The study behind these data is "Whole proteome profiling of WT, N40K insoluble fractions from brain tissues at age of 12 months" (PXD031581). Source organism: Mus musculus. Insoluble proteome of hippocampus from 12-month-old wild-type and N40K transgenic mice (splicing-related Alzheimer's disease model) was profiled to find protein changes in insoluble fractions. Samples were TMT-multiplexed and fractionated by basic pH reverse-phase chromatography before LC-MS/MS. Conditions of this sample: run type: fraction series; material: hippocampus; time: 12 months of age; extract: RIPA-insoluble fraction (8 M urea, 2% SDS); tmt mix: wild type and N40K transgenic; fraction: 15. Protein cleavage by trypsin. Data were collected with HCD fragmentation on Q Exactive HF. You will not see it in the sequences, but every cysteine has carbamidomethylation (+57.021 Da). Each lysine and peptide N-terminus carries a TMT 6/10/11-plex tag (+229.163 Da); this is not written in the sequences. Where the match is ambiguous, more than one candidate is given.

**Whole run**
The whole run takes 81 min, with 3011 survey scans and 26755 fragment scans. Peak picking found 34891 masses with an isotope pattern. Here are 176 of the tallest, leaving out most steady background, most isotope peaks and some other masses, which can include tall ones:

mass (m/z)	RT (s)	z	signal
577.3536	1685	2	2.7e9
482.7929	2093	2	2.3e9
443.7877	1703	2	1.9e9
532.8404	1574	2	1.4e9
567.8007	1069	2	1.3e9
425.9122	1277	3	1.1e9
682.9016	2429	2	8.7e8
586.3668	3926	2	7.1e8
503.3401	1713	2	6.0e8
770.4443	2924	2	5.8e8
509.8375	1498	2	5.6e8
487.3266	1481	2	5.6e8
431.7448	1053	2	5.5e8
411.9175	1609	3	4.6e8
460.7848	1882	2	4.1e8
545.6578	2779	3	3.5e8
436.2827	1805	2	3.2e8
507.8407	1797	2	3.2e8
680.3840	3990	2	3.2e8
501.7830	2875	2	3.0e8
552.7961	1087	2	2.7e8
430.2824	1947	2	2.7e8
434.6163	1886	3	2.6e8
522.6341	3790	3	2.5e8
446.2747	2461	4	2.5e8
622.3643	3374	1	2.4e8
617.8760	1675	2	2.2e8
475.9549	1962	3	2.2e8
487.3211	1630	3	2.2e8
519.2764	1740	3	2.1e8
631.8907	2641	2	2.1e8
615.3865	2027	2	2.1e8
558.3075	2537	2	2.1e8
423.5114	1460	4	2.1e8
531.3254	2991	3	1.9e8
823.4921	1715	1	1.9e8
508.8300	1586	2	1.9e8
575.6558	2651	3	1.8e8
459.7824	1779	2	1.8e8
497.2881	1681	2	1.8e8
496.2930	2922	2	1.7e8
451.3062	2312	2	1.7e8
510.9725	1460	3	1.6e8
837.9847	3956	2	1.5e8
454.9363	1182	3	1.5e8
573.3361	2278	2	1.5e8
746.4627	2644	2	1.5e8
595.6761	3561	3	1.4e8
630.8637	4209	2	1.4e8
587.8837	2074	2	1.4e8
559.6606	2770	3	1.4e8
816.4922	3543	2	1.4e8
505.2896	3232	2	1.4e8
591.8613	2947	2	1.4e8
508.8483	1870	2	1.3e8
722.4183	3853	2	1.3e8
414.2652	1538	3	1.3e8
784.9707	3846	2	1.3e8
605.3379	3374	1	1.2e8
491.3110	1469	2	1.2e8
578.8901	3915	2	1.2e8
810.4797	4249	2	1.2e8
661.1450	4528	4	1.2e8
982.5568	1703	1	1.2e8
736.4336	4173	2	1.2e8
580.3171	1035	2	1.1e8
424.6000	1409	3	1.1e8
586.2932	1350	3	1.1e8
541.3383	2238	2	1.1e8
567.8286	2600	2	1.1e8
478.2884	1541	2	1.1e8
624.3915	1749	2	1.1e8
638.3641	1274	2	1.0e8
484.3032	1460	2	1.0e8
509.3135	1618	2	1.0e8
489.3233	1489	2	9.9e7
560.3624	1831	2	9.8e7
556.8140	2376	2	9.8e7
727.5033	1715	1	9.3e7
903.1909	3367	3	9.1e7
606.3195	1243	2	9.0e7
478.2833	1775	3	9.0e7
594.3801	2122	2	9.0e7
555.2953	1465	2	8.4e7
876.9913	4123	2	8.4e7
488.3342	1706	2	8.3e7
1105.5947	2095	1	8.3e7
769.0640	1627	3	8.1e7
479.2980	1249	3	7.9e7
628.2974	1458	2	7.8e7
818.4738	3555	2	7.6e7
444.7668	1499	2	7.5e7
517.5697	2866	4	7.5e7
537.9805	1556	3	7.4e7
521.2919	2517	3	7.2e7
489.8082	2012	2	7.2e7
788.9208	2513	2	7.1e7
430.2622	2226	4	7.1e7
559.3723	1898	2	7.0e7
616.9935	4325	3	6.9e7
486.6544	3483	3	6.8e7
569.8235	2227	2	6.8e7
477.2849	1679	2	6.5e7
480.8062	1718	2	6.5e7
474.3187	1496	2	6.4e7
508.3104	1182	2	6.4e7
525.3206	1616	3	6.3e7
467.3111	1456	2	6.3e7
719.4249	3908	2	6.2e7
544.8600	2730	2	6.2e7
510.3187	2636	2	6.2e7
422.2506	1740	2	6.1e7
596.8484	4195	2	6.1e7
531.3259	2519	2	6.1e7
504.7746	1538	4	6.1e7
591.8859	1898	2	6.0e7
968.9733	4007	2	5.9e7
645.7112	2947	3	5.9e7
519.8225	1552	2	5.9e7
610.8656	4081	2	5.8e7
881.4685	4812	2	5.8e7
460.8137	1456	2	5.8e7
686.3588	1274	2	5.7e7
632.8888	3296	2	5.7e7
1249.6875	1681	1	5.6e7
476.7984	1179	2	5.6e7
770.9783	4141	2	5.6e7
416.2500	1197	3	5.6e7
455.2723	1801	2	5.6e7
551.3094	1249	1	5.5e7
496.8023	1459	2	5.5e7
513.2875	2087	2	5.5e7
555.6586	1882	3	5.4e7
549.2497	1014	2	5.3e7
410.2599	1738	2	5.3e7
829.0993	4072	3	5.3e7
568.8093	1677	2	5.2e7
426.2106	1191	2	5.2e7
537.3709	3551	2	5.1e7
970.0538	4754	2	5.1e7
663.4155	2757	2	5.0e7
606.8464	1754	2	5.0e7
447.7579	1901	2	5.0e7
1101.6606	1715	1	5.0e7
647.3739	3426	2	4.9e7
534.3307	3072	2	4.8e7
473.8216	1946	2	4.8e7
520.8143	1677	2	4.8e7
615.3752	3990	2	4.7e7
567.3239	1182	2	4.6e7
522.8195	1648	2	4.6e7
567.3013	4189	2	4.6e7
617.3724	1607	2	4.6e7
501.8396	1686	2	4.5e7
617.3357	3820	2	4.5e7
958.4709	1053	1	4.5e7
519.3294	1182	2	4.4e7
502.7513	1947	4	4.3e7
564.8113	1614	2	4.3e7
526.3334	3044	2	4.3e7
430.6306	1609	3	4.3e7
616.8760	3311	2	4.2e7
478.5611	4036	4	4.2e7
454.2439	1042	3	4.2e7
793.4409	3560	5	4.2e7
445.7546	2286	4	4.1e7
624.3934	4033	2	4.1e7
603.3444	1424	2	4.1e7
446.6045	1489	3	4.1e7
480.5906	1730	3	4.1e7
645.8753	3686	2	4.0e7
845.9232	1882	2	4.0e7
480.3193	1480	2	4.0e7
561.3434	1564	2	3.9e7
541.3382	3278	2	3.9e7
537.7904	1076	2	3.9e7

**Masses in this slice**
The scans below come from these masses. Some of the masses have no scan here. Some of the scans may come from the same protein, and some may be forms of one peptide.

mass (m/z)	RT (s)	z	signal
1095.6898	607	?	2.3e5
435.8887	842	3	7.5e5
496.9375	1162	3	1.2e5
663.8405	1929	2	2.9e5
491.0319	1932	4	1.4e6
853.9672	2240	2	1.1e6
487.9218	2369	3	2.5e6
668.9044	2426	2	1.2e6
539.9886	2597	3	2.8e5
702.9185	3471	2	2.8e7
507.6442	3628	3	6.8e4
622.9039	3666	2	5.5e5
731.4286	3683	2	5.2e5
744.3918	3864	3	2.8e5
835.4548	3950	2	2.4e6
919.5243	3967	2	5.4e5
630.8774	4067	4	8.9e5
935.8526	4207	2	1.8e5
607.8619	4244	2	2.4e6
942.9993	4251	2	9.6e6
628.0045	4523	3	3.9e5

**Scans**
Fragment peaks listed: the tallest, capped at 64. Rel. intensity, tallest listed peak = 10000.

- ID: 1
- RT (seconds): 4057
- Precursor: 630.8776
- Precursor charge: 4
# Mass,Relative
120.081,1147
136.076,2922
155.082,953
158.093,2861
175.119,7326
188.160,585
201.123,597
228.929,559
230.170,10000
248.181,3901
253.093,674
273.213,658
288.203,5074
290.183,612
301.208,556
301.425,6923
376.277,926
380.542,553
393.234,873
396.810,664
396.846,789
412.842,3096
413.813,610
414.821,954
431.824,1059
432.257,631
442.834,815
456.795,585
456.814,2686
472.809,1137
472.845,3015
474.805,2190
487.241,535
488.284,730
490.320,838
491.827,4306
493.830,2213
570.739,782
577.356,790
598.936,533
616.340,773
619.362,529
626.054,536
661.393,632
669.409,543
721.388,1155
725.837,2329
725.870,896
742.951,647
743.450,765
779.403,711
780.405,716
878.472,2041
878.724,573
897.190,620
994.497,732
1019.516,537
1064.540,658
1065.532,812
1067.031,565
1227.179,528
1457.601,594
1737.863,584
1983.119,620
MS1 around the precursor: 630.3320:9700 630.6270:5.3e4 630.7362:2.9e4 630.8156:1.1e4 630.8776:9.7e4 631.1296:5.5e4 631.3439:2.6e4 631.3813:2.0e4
Putative peptide: AKEPTKLADVYQAELR selected as M+1
ID confidence: high, 99%
Competing matches: nothing close
From: Glial fibrillary acidic protein (Gfap, P03995)
Peak annotations: 136.076 Y immonium, 158.093 y1-NH3, 175.119 y1, 230.170 tag ion, 273.213 a1, 288.203 y2, 301.208 b1, 488.284 y4, 616.340 y5, 779.403 y6, 780.405 y6 isotope, 878.472 y7, 1064.540 y9

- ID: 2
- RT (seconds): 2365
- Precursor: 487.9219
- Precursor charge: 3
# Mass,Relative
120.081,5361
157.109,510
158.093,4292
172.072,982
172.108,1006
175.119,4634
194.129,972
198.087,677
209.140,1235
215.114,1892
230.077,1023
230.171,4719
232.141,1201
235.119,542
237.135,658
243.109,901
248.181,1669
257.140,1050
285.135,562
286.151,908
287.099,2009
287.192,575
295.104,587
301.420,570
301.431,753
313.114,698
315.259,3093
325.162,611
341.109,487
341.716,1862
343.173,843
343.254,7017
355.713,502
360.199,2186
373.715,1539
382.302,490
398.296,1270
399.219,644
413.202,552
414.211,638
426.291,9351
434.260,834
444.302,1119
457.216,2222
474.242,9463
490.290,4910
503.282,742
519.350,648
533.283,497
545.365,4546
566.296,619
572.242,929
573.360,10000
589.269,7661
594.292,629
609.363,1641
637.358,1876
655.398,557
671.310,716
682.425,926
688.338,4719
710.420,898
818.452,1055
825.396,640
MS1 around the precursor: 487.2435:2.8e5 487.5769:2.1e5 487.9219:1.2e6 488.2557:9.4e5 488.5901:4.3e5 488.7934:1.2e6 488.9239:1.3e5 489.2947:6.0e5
Putative peptide: LM[Oxidation]FHVDNGAGR
ID confidence: high, 99%
Competing matches: nothing close
From: Laminin subunit alpha-2 (Lama2, Q60675)
Peak annotations: 120.081 F immonium, 157.109 y1-H2O, 158.093 y1-NH3, 172.072 internal NG, 175.119 y1, 209.140 internal HV-CO, 215.114 y2-NH3, 230.077 internal DN, 230.171 tag ion, 232.141 y2, 237.135 internal HV, 243.109 internal NGA, 257.140 internal FH-CO, 285.135 internal FH, 286.151 y3-NH3, 287.099 internal DNG, 315.259 a1, 343.173 y4-NH3, 343.254 b1, 360.199 y4, 413.202 y8++, 426.291 b2-CH4SO, 457.216 y5-NH3, 474.242 y5, 490.290 b2, 572.242 y6-NH3, 573.360 b3-CH4SO, 589.269 y6, 609.363 a3, 637.358 b3, 671.310 y7-NH3, 688.338 y7, 710.420 b4-CH4SO, 825.396 y8

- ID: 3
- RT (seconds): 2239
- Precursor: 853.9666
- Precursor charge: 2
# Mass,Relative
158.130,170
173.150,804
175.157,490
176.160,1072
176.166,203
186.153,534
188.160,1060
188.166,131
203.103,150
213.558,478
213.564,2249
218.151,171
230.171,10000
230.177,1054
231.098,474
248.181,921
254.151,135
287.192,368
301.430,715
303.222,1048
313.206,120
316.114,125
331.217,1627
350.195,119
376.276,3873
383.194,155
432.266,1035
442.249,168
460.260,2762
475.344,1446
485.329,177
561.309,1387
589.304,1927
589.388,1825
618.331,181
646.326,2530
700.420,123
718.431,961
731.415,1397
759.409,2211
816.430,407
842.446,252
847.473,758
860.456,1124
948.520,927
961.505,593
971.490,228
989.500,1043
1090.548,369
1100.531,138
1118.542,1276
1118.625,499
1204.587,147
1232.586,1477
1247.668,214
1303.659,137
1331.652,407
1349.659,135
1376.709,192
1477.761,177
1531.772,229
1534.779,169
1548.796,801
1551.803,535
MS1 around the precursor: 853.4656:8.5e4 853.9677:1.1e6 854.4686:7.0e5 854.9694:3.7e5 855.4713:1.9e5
Putative peptide: TEEGLTEENVK
ID confidence: high, 99%
Competing matches: nothing close
From: Short transient receptor potential channel 4 (Trpc4, Q9QUQ5)
Peak annotations: 203.103 internal TE-CO, 230.171 tag ion, 231.098 internal TE, 303.222 a1, 316.114 internal EEG, 331.217 b1, 376.276 y1, 432.266 a2, 442.249 b2-H2O, 460.260 b2, 475.344 y2, 561.309 a3, 589.304 b3, 589.388 y3, 618.331 a4, 646.326 b4, 700.420 y4-H2O, 718.431 y4, 731.415 a5, 759.409 b5, 842.446 b6-H2O, 847.473 y5, 860.456 b6, 948.520 y6, 961.505 a7, 971.490 b7-H2O, 989.500 b7, 1090.548 a8, 1100.531 b8-H2O, 1118.542 b8, 1118.625 y8, 1204.587 a9, 1232.586 b9, 1247.668 y9, 1303.659 a10, 1331.652 b10, 1376.709 y10

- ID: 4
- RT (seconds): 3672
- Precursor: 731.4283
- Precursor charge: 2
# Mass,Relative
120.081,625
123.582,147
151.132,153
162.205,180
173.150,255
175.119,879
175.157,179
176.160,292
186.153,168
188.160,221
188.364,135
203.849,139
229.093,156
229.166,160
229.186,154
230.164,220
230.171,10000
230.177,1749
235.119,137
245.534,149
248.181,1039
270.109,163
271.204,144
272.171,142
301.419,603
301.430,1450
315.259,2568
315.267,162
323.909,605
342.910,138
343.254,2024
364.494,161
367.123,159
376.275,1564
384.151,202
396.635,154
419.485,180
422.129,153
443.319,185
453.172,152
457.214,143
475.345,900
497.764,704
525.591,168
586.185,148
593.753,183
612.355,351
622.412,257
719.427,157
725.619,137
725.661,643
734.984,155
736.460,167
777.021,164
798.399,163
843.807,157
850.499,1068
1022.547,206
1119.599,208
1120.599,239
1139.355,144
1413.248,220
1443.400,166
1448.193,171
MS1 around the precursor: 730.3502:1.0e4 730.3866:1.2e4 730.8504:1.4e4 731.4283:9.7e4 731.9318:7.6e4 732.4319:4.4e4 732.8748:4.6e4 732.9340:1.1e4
Putative peptide: IPGN[Deamidated]NNFVK
ID confidence: high, 98%
Competing matches: nothing close
From: Glycerol kinase (Gk, Q64516)
Peak annotations: 120.081 F immonium, 230.171 tag ion, 270.109 internal PGN[Deamidated], 315.259 a1, 343.254 b1, 376.275 y1, 384.151 internal PGN[Deamidated]N, 475.345 y2, 612.355 b4, 622.412 y3, 719.427 y4-NH3, 736.460 y4, 850.499 y5, 1022.547 y7, 1119.599 y8, 1120.599 y8 isotope

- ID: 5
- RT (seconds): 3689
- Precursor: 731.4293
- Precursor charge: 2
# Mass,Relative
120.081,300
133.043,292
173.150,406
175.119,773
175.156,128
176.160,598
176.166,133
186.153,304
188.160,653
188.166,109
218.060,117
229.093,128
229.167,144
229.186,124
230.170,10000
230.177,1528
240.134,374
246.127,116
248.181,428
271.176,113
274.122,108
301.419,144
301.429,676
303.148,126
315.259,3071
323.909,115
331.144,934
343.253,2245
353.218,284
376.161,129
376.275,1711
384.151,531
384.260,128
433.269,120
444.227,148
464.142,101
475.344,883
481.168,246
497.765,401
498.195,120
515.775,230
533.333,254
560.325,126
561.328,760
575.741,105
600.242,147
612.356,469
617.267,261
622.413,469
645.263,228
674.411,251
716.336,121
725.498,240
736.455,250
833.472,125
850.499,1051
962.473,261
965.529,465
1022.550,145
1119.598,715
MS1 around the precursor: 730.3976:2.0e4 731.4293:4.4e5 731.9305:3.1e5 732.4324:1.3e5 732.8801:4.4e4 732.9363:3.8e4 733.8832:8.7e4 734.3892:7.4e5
Same precursor as scan 4 and at about the same time. Recurring here: scan 4's b4, y1, y2, y3, y4, y5, y7 and y8.
Putative peptide: IPGN[Deamidated]NNFVK
ID confidence: high, 99%
Competing matches: nothing close
From: Glycerol kinase (Gk, Q64516)
Peak annotations: 120.081 F immonium, 230.170 tag ion, 315.259 a1, 343.253 b1, 376.161 internal NNF, 376.275 y1, 384.151 internal PGN[Deamidated]N, 475.344 y2, 498.195 internal PGN[Deamidated]NN, 612.356 b4, 622.413 y3, 645.263 internal PGN[Deamidated]NNF, 736.455 y4, 833.472 y5-NH3, 850.499 y5, 965.529 y6, 1022.550 y7, 1119.598 y8

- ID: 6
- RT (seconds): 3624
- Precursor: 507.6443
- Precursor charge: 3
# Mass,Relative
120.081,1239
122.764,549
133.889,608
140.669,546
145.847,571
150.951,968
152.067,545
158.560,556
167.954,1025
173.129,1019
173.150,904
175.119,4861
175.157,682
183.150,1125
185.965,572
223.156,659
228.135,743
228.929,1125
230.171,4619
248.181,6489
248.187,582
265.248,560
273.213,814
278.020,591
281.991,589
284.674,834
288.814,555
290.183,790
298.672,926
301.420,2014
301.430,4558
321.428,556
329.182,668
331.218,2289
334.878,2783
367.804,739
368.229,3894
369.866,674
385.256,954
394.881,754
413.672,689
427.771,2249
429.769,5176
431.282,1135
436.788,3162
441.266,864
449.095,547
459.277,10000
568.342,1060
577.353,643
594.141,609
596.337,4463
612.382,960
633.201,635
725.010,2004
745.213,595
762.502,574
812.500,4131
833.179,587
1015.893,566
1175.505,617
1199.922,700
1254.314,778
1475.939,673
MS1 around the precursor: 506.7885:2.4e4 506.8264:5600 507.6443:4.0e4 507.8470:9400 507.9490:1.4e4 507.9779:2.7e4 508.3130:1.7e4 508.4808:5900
Putative peptide: TQHLSLQVPLR
ID confidence: high, 99%
Competing matches: nothing close
From: Bridge-like lipid transfer protein family member 1 (Bltp1, A2AAE1)
Peak annotations: 175.119 y1, 230.171 tag ion, 298.672 b3++, 329.182 internal SLQ, 331.218 b1, 368.229 y3-NH3, 385.256 y3, 431.282 a2, 441.266 b2-H2O, 459.277 b2, 568.342 a3, 596.337 b3, 612.382 y5, 812.500 y7

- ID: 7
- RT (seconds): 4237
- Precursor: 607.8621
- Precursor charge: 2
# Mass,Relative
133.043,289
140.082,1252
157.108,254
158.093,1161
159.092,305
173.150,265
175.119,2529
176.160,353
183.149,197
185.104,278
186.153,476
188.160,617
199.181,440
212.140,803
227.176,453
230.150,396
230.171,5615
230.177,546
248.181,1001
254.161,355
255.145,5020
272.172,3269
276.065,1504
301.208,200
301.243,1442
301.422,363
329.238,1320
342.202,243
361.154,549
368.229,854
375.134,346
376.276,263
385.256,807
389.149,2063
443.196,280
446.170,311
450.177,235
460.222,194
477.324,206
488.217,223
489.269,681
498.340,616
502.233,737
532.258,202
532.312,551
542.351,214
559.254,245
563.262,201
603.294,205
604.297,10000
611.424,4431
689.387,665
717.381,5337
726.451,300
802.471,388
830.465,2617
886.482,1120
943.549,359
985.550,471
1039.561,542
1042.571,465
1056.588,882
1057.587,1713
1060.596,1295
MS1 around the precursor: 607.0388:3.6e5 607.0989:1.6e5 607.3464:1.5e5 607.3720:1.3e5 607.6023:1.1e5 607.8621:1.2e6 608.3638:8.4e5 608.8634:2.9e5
Putative peptide: VCDIILPR
ID confidence: high, 99%
Competing matches: nothing close
From: Pre-mRNA-splicing factor 38A (Prpf38a, Q4FK66)
Peak annotations: 133.043 C(cam) immonium, 157.108 y1-H2O, 158.093 y1-NH3, 175.119 y1, 199.181 internal II-CO, 227.176 internal II, 230.171 tag ion, 254.161 y2-H2O, 255.145 y2-NH3, 272.172 y2, 276.065 internal CD, 301.243 a1, 329.238 b1, 342.202 internal DII, 368.229 y3-NH3, 385.256 y3, 389.149 internal CDI, 489.269 b2, 498.340 y4, 502.233 internal CDII, 604.297 b3, 611.424 y5, 689.387 a4, 717.381 b4, 726.451 y6, 802.471 a5, 830.465 b5, 886.482 y7, 943.549 b6

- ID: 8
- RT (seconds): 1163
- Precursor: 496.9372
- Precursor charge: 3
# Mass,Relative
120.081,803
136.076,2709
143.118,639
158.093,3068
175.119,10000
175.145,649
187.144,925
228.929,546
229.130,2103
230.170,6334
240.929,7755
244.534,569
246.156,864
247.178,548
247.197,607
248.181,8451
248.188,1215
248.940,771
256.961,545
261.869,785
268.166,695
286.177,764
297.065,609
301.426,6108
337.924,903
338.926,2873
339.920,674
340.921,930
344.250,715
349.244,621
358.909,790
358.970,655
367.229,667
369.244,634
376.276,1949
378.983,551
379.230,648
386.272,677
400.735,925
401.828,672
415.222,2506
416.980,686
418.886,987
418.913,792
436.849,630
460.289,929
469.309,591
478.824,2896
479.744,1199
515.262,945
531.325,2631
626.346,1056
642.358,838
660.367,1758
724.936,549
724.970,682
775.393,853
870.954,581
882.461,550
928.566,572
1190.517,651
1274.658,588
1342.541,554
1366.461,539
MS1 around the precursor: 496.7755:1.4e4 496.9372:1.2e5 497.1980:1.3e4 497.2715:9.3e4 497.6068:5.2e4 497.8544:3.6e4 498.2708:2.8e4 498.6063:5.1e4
Putative peptide: RQEADEATLAR
ID confidence: high, 99%
Competing matches: nothing close
From: Glial fibrillary acidic protein (Gfap, P03995)
Peak annotations: 158.093 y1-NH3, 175.119 y1, 229.130 y2-NH3, 230.170 tag ion, 246.156 y2, 268.166 internal ATL-H2O, 286.177 internal ATL, 386.272 b1, 415.222 b5++, 460.289 y4, 479.744 b6++, 515.262 b7++, 531.325 y5, 626.346 b3-NH3, 642.358 y6-H2O, 660.367 y6, 775.393 y7

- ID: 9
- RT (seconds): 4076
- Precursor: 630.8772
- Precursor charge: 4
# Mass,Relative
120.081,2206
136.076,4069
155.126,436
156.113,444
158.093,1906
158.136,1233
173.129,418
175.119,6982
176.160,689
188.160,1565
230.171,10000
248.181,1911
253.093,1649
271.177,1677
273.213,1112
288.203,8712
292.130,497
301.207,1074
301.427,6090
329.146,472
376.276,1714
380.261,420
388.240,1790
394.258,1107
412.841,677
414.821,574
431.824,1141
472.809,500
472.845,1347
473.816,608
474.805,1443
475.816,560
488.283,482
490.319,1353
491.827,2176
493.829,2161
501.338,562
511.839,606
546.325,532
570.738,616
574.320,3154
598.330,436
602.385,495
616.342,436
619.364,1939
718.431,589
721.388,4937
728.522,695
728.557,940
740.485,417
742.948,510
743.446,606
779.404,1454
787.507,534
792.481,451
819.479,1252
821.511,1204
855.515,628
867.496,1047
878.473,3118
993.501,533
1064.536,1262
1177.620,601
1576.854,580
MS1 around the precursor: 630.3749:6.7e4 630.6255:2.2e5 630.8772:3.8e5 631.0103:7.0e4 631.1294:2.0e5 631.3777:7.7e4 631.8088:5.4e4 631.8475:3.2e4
Putative peptide: AKEPTKLADVYQAELR selected as M+1
ID confidence: high, 99%
Competing matches: nothing close
From: Glial fibrillary acidic protein (Gfap, P03995)
Peak annotations: 136.076 Y immonium, 158.093 y1-NH3, 175.119 y1, 230.171 tag ion, 271.177 y2-NH3, 273.213 a1, 288.203 y2, 301.207 b1, 329.146 internal QAE, 394.258 b3++, 488.283 y4, 598.330 y5-H2O, 616.342 y5, 740.485 internal PTKLA, 779.404 y6, 787.507 b3, 821.511 b9++, 855.515 internal PTKLAD, 878.473 y7, 993.501 y8, 1064.536 y9, 1177.620 y10

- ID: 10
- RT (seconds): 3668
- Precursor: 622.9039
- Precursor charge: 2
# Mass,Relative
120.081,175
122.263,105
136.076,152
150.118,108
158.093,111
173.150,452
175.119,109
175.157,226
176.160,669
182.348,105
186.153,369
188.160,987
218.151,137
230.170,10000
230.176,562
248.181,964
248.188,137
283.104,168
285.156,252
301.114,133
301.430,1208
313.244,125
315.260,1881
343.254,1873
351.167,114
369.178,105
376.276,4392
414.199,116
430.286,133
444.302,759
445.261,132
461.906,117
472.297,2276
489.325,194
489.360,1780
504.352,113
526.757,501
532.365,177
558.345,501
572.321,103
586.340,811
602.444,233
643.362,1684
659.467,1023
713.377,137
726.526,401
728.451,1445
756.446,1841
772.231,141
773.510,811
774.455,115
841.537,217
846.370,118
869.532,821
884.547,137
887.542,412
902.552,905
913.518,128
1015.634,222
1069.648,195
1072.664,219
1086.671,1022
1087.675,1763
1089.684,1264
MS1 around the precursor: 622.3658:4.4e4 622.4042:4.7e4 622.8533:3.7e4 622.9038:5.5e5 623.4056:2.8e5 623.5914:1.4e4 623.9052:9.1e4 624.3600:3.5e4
Putative peptide: LENGLIK
ID confidence: low, 50%
Competing matches: IENGLLK [very low, 30%]; LENGLLK [very low, 20%]
The I/L forms fit the peaks equally well.
From: Cytohesin-1 (Cyth1, Q9QX11) (or a close relative)
Peak annotations (first sequence): 230.170 tag ion, 283.104 internal ENG-H2O, 285.156 internal NGL, 301.114 internal ENG, 315.260 a1, 343.254 b1, 376.276 y1, 414.199 internal ENGL, 444.302 a2, 472.297 b2, 489.360 y2, 558.345 a3, 586.340 b3, 602.444 y3, 643.362 b4, 659.467 y4, 728.451 a5, 756.446 b5, 773.510 y5, 841.537 a6, 869.532 b6, 884.547 y6-H2O, 902.552 y6

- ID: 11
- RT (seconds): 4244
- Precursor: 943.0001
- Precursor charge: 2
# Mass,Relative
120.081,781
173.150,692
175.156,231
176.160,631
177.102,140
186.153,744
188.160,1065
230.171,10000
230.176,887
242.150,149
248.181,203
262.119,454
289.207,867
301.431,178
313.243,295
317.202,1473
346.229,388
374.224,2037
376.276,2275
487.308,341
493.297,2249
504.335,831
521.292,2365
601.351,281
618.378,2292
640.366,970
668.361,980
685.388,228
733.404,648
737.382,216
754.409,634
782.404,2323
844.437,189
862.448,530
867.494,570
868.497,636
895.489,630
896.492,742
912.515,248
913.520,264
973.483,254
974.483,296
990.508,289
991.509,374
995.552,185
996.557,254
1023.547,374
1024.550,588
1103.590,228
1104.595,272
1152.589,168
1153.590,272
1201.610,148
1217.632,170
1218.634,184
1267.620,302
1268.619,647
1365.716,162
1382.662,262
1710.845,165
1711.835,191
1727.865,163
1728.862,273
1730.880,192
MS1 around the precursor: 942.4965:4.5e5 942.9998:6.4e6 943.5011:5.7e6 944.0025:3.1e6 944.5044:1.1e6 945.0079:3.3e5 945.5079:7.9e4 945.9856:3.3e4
Putative peptide: SGFFNLQEDNQK
ID confidence: high, 99%
Competing matches: nothing close
From: Laminin subunit alpha-2 (Lama2, Q60675)
Peak annotations: 120.081 F immonium, 230.171 tag ion, 242.150 internal LQ, 262.119 internal FN, 289.207 a1, 317.202 b1, 346.229 a2, 374.224 b2, 376.276 y1, 487.308 y2-NH3, 493.297 a3, 504.335 y2, 521.292 b3, 601.351 y3-NH3, 618.378 y3, 640.366 a4, 668.361 b4, 733.404 y4, 754.409 a5, 782.404 b5, 844.437 y5-H2O, 862.448 y5, 867.494 a6, 895.489 b6, 973.483 y6-NH3, 974.483 y6-NH3 isotope, 990.508 y6, 995.552 a7, 1023.547 b7, 1103.590 y7, 1104.595 y7 isotope, 1152.589 b8, 1217.632 y8, 1218.634 y8 isotope, 1267.620 b9

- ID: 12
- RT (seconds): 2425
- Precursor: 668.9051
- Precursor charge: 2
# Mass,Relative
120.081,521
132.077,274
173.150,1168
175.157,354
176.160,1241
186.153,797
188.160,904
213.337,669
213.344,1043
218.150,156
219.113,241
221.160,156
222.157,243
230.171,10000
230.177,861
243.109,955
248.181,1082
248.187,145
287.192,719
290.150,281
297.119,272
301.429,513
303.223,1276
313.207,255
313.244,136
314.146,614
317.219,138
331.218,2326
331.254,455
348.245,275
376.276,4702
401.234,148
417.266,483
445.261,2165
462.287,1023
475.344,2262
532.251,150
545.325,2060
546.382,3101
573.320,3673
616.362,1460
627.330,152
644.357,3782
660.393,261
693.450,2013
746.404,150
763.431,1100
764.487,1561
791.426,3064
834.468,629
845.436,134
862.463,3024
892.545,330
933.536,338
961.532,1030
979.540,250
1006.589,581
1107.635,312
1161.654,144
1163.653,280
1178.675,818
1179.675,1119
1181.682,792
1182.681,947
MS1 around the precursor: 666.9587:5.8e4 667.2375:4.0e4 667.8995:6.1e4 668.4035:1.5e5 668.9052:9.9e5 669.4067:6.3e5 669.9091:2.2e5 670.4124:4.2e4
Putative peptide: TNQAFAVK
ID confidence: high, 99%
Competing matches: nothing close
From: Ribosomal protein S6 kinase alpha-5 (Rps6ka5, Q8C050)
Peak annotations: 120.081 F immonium, 219.113 internal AF, 230.171 tag ion, 243.109 internal NQ, 290.150 internal AFA, 303.223 a1, 314.146 internal NQA, 331.218 b1, 376.276 y1, 417.266 a2, 445.261 b2, 475.344 y2, 545.325 a3, 546.382 y3, 573.320 b3, 616.362 a4, 627.330 b4-NH3, 644.357 b4, 660.393 precursor-NH3++, 693.450 y4, 763.431 a5, 764.487 y5, 791.426 b5, 834.468 a6, 845.436 b6-NH3, 862.463 b6, 892.545 y6, 933.536 a7, 961.532 b7, 1006.589 y7

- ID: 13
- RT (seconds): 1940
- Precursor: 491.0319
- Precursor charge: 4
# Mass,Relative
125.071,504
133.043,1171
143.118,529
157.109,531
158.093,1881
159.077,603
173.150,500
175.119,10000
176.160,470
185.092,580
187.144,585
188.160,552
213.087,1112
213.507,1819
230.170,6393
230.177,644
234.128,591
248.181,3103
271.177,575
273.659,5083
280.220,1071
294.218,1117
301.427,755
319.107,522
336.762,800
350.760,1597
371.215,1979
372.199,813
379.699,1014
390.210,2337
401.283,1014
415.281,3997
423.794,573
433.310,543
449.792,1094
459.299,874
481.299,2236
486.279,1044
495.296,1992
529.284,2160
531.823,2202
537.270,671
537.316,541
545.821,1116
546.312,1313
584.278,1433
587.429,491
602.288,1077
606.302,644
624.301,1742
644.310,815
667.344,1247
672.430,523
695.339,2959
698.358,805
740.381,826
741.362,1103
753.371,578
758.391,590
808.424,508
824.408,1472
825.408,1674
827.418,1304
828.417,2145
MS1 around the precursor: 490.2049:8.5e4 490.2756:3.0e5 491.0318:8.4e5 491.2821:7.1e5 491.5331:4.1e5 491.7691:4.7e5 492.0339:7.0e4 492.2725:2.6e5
Putative peptide: KLECTLPDGTGRR
ID confidence: high, 99%
Competing matches: nothing close
From: Nidogen-2 (Nid2, O88322)
Peak annotations: 133.043 C(cam) immonium, 157.109 y1-H2O, 158.093 y1-NH3, 159.077 internal GT, 175.119 y1, 185.092 internal PD-CO, 213.087 internal PD, 230.170 tag ion, 273.659 y5++, 294.218 b1++, 350.760 b2++, 371.215 y3-NH3, 372.199 internal GTGR, 379.699 y7++, 415.281 b3++, 495.296 b4++, 529.284 y5-NH3, 545.821 b5++, 546.312 y5, 584.278 internal PDGTGR, 587.429 b1, 644.310 y6-NH3, 740.381 y7-H2O, 741.362 y7-NH3, 758.391 y7

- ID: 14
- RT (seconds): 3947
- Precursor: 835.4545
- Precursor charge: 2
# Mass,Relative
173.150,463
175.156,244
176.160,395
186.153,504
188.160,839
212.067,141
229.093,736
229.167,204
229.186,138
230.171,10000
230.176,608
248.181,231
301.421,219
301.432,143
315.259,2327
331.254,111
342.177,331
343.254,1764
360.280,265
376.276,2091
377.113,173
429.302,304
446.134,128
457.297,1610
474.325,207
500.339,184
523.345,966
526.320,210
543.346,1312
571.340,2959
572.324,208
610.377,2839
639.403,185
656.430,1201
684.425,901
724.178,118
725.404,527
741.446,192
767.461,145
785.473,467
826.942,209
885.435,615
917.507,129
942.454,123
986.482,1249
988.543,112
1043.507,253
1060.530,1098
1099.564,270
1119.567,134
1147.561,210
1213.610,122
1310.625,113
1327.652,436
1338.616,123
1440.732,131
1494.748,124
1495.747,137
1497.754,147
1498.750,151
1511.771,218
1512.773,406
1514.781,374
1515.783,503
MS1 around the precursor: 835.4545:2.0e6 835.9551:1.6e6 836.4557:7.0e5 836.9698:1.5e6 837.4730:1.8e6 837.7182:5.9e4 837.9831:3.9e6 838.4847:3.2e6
Putative peptide: INNITCDSFK
ID confidence: high, 99%
Competing matches: nothing close
From: Phytanoyl-CoA hydroxylase-interacting protein-like (Phyhipl, Q8BGT8)
Peak annotations: 229.093 internal NN, 230.171 tag ion, 315.259 a1, 342.177 internal NNI, 343.254 b1, 376.276 y1, 377.113 internal TCD, 429.302 a2, 457.297 b2, 523.345 y2, 543.346 a3, 571.340 b3, 610.377 y3, 656.430 a4, 684.425 b4, 725.404 y4, 767.461 b5-H2O, 785.473 b5, 826.942 precursor-NH3++, 885.435 y5, 986.482 y6, 1043.507 b7-NH3, 1060.530 b7, 1099.564 y7, 1119.567 a8, 1147.561 b8, 1213.610 y8, 1310.625 y9-NH3, 1327.652 y9

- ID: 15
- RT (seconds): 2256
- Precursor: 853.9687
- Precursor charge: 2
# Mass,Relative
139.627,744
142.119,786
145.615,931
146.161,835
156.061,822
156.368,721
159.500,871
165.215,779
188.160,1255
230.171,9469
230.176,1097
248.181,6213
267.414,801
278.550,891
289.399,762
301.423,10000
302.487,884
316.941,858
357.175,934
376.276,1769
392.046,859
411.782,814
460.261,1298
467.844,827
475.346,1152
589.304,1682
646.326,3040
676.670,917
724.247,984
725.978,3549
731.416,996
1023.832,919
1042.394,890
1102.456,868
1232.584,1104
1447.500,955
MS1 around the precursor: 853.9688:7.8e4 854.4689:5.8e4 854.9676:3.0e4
The same precursor as scan 3 and at about the same time. The peaks in common include scan 3's b2, b3, b4, b9, y1 and y2.
Putative peptide: TEEGLTEENVK
ID confidence: high, 99%
Competing matches: nothing close
From: Short transient receptor potential channel 4 (Trpc4, Q9QUQ5)
Peak annotations: 230.171 tag ion, 376.276 y1, 460.261 b2, 475.346 y2, 589.304 b3, 646.326 b4, 1232.584 b9

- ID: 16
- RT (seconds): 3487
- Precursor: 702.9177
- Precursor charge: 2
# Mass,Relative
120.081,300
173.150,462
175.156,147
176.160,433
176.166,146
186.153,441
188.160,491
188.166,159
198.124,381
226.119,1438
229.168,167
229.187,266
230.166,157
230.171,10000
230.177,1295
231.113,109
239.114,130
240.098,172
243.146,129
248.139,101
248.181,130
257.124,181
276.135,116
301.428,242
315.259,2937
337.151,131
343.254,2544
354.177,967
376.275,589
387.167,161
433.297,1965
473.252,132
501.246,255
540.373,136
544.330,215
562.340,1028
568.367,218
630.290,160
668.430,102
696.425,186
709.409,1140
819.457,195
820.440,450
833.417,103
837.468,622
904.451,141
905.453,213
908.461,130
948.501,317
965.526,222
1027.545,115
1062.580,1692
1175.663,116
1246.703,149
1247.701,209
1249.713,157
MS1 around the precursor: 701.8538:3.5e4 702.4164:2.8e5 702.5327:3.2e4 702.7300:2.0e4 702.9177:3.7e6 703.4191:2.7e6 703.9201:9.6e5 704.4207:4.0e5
Putative peptide: LPQQFEGK
ID confidence: high, 99%
Competing matches: nothing close
From: Laminin subunit alpha-2 (Lama2, Q60675)
Peak annotations: 120.081 F immonium, 198.124 internal PQ-CO, 226.119 internal PQ, 230.171 tag ion, 248.139 internal QF-CO, 257.124 internal QQ, 276.135 internal QF, 315.259 a1, 343.254 b1, 354.177 internal PQQ, 376.275 y1, 433.297 y2, 501.246 internal PQQF, 540.373 a3, 544.330 y3-H2O, 562.340 y3, 568.367 b3, 630.290 internal PQQFE, 668.430 a4, 696.425 b4, 709.409 y4, 819.457 y5-H2O, 820.440 y5-NH3, 837.468 y5, 948.501 y6-NH3, 965.526 y6, 1062.580 y7

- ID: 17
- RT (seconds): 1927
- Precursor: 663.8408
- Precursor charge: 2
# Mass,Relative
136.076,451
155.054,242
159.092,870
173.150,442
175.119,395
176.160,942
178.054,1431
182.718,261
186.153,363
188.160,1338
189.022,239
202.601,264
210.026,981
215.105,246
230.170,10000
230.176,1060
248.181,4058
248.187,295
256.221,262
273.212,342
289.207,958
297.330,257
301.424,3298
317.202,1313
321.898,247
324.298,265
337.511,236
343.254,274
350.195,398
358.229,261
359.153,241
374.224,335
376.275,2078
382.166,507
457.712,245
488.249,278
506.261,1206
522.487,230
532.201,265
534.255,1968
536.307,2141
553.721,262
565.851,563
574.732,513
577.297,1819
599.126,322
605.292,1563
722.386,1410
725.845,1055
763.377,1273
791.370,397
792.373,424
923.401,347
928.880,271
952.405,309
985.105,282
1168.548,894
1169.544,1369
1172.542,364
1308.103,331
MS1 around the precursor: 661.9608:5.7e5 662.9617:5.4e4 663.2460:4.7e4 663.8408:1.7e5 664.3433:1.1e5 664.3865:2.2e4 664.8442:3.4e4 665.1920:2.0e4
Putative peptide: SGCAWCK
ID confidence: high, 99%
Competing matches: nothing close
From: Plexin-C1 (Plxnc1, Q9QZC2)
Peak annotations: 159.092 W immonium, 230.170 tag ion, 289.207 a1, 317.202 b1, 374.224 b2, 376.275 y1, 506.261 a3, 534.255 b3, 536.307 y2, 577.297 a4, 605.292 b4, 722.386 y3, 763.377 a5, 791.370 b5

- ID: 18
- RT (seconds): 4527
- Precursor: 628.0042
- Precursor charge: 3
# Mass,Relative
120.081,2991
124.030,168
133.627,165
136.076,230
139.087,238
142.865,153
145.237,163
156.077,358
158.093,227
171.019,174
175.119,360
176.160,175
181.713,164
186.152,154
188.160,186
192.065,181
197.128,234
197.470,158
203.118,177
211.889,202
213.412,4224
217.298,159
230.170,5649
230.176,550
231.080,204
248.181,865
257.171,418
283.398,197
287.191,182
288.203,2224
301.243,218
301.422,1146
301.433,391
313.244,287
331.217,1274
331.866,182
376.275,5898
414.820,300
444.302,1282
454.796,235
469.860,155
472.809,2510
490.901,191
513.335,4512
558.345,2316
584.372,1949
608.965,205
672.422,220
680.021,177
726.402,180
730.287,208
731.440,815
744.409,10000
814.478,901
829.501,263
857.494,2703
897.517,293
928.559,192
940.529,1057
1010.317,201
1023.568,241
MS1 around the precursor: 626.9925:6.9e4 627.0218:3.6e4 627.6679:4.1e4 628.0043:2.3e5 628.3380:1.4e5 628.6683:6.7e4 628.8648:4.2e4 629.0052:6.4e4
Putative peptide: TLNADLM[Oxidation]M[Oxidation]FAHK
ID confidence: high, 99%
Competing matches: nothing close
From: Laminin subunit alpha-2 (Lama2, Q60675)
Peak annotations: 120.081 F immonium, 230.170 tag ion, 257.171 y2++, 331.217 b1, 376.275 y1, 444.302 b2, 513.335 y2, 558.345 b3, 584.372 y3, 726.402 b5-H2O, 731.440 y4, 744.409 b5, 814.478 y5-CH4SO, 829.501 a6, 857.494 b6, 940.529 b7-CH4SO

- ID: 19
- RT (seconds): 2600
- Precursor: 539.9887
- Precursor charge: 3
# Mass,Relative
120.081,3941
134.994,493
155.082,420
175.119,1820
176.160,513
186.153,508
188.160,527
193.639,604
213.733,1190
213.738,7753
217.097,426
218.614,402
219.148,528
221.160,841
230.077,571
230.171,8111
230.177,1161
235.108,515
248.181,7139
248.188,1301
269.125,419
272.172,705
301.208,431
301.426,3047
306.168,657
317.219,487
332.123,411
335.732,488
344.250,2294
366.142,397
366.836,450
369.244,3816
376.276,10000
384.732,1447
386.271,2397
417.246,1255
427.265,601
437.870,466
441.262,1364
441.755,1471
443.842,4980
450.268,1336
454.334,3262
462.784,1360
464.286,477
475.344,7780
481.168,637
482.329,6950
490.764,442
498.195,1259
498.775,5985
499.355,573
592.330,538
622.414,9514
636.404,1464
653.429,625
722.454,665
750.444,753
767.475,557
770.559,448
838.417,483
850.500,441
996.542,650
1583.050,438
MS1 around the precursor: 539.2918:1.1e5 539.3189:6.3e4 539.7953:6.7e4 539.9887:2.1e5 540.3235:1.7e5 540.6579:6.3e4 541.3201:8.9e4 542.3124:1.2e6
Relative to scan 5, this peptide measures about 156.10 Da heavier. Shared peaks include that scan's y1, y2, y3 and y5. Moved by the same mass: scan 5's b1 to 499.355 (b2 here).
Putative peptide: RIPGN[Deamidated]NNFVK
ID confidence: low, 50%
Competing matches: RIPGNNN[Deamidated]FVK [low, 40%]; RIPGNN[Deamidated]NFVK [very low, 5%]
The fragments leave the site open.
From: Glycerol kinase (Gk, Q64516)
Peak annotations (first sequence): 120.081 F immonium, 155.082 internal PG, 193.639 b1++, 230.077 internal N[Deamidated]N, 230.171 tag ion, 376.276 y1, 384.732 b5++, 386.271 b1, 441.755 b6++, 475.344 y2, 482.329 b2-NH3, 498.195 internal PGN[Deamidated]NN, 498.775 b7++, 499.355 b2, 622.414 y3, 636.404 b4-NH3, 653.429 b4, 750.444 b5-H2O, 850.500 y5, 996.542 b7

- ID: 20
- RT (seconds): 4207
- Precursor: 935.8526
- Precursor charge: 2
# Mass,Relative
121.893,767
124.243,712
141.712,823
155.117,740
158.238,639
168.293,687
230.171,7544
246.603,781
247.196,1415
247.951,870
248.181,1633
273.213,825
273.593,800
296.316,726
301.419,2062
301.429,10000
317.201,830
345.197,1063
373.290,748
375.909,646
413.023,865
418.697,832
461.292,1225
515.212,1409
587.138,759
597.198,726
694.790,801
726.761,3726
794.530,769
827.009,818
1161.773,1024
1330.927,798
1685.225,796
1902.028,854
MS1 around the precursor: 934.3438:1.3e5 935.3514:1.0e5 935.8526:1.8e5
Putative peptide: unidentified

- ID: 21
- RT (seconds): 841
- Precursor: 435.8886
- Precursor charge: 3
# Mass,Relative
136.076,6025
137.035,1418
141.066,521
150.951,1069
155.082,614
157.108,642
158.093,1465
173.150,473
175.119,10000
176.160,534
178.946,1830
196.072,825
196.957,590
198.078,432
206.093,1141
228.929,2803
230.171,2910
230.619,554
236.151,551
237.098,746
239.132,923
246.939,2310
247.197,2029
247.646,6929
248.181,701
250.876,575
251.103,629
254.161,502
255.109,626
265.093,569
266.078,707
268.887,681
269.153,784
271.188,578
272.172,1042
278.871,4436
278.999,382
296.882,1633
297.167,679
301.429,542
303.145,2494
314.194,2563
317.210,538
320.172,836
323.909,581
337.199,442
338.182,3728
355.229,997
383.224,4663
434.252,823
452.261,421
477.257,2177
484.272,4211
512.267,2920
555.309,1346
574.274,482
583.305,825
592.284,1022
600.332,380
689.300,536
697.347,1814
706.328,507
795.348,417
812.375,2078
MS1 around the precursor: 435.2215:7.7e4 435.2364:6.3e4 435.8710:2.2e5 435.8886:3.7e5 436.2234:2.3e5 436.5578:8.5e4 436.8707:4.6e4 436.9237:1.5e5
Putative peptide: H[Oxidation]EANDYRR
ID confidence: fairly high, 90%
Competing matches: nothing close
From: Glial fibrillary acidic protein (Gfap, P03995)
Peak annotations: 136.076 Y immonium, 157.108 y1-H2O, 158.093 y1-NH3, 175.119 y1, 230.171 tag ion, 239.132 y3-NH3++, 247.646 y3++, 314.194 y2-NH3, 320.172 internal YR, 355.229 a1, 383.224 b1, 477.257 y3-NH3, 484.272 a2, 512.267 b2, 555.309 a3, 583.305 b3, 592.284 y4-NH3, 697.347 b4, 706.328 y5-NH3, 795.348 b5-NH3, 812.375 b5

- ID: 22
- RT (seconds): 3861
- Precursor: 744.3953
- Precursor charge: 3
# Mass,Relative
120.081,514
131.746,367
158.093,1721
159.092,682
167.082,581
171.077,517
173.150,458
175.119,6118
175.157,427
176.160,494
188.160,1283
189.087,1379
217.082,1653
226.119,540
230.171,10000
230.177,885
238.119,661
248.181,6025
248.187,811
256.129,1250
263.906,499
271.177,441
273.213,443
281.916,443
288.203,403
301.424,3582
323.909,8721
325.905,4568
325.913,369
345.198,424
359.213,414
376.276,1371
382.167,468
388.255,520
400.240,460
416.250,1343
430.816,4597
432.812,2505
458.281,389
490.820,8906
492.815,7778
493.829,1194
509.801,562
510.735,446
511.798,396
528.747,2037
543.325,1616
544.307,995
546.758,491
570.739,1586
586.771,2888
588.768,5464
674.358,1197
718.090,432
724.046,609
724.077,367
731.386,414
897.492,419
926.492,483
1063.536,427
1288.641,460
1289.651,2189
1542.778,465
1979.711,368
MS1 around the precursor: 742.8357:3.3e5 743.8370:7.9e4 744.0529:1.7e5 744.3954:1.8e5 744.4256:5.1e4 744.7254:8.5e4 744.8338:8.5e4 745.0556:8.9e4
Putative peptide: WQQGGRPQGFQGMPSALR selected as M+1
ID confidence: high, 98%
Competing matches: nothing close
From: a variant or close relative of Polyadenylate-binding protein 1 (Pabpc1, P29341)
Peak annotations: 120.081 F immonium, 158.093 y1-NH3, 159.092 W immonium, 175.119 y1, 230.171 tag ion, 271.177 y2-NH3, 288.203 y2, 388.255 a1, 416.250 b1, 543.325 y5, 544.307 b2, 731.386 y7, 1063.536 y10, 1288.641 y12, 1289.651 y12 isotope

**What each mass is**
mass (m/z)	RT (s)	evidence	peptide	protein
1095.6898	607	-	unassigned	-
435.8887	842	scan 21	H[Oxidation]EANDYRR	Gfap
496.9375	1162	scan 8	RQEADEATLAR	Gfap
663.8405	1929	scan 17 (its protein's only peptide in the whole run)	SGCAWCK	Plxnc1 (rests on one peptide)
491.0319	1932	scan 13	KLECTLPDGTGRR	Nid2
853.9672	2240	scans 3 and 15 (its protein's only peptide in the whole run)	TEEGLTEENVK	Trpc4 (rests on one peptide)
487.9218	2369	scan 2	LM[Oxidation]FHVDNGAGR	Lama2
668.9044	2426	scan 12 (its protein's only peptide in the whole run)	TNQAFAVK	Rps6ka5 (rests on one peptide)
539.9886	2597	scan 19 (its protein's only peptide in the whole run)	RIPGN[Deamidated]NNFVK (site uncertain)	Gk (rests on one peptide)
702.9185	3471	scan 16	LPQQFEGK	Lama2
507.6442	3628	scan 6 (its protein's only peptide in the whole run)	TQHLSLQVPLR	Bltp1 (rests on one peptide)
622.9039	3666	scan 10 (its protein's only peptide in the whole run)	LENGLIK (I or L uncertain)	Cyth1 (or a close relative) (rests on one peptide)
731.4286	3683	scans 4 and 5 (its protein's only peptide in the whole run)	IPGN[Deamidated]NNFVK	Gk (rests on one peptide)
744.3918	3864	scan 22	WQQGGRPQGFQGMPSALR selected as M+1	a variant or close relative of Pabpc1
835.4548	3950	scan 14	INNITCDSFK	Phyhipl
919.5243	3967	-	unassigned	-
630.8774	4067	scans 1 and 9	AKEPTKLADVYQAELR selected as M+1	Gfap
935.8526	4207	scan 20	unassigned	-
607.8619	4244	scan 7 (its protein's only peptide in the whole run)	VCDIILPR	Prpf38a (rests on one peptide)
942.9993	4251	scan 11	SGFFNLQEDNQK	Lama2
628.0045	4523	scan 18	TLNADLM[Oxidation]M[Oxidation]FAHK	Lama2

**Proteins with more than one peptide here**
- Scans 1, 8, 9 and 21: 3 peptides of Glial fibrillary acidic protein (Gfap, P03995). These scans cover residues 103-118, 170-180 and 277-284 of its 430 residues.
- Scans 2, 11, 16 and 18: 4 peptides of Laminin subunit alpha-2 (Lama2, Q60675). These scans cover residues 246-257, 498-509, 1233-1240 and 2993-3003 of its 3118 residues.
- Scans 4, 5 and 19: 2 peptides of Glycerol kinase (Gk, Q64516). These scans cover residues 129-138 of its 559 residues.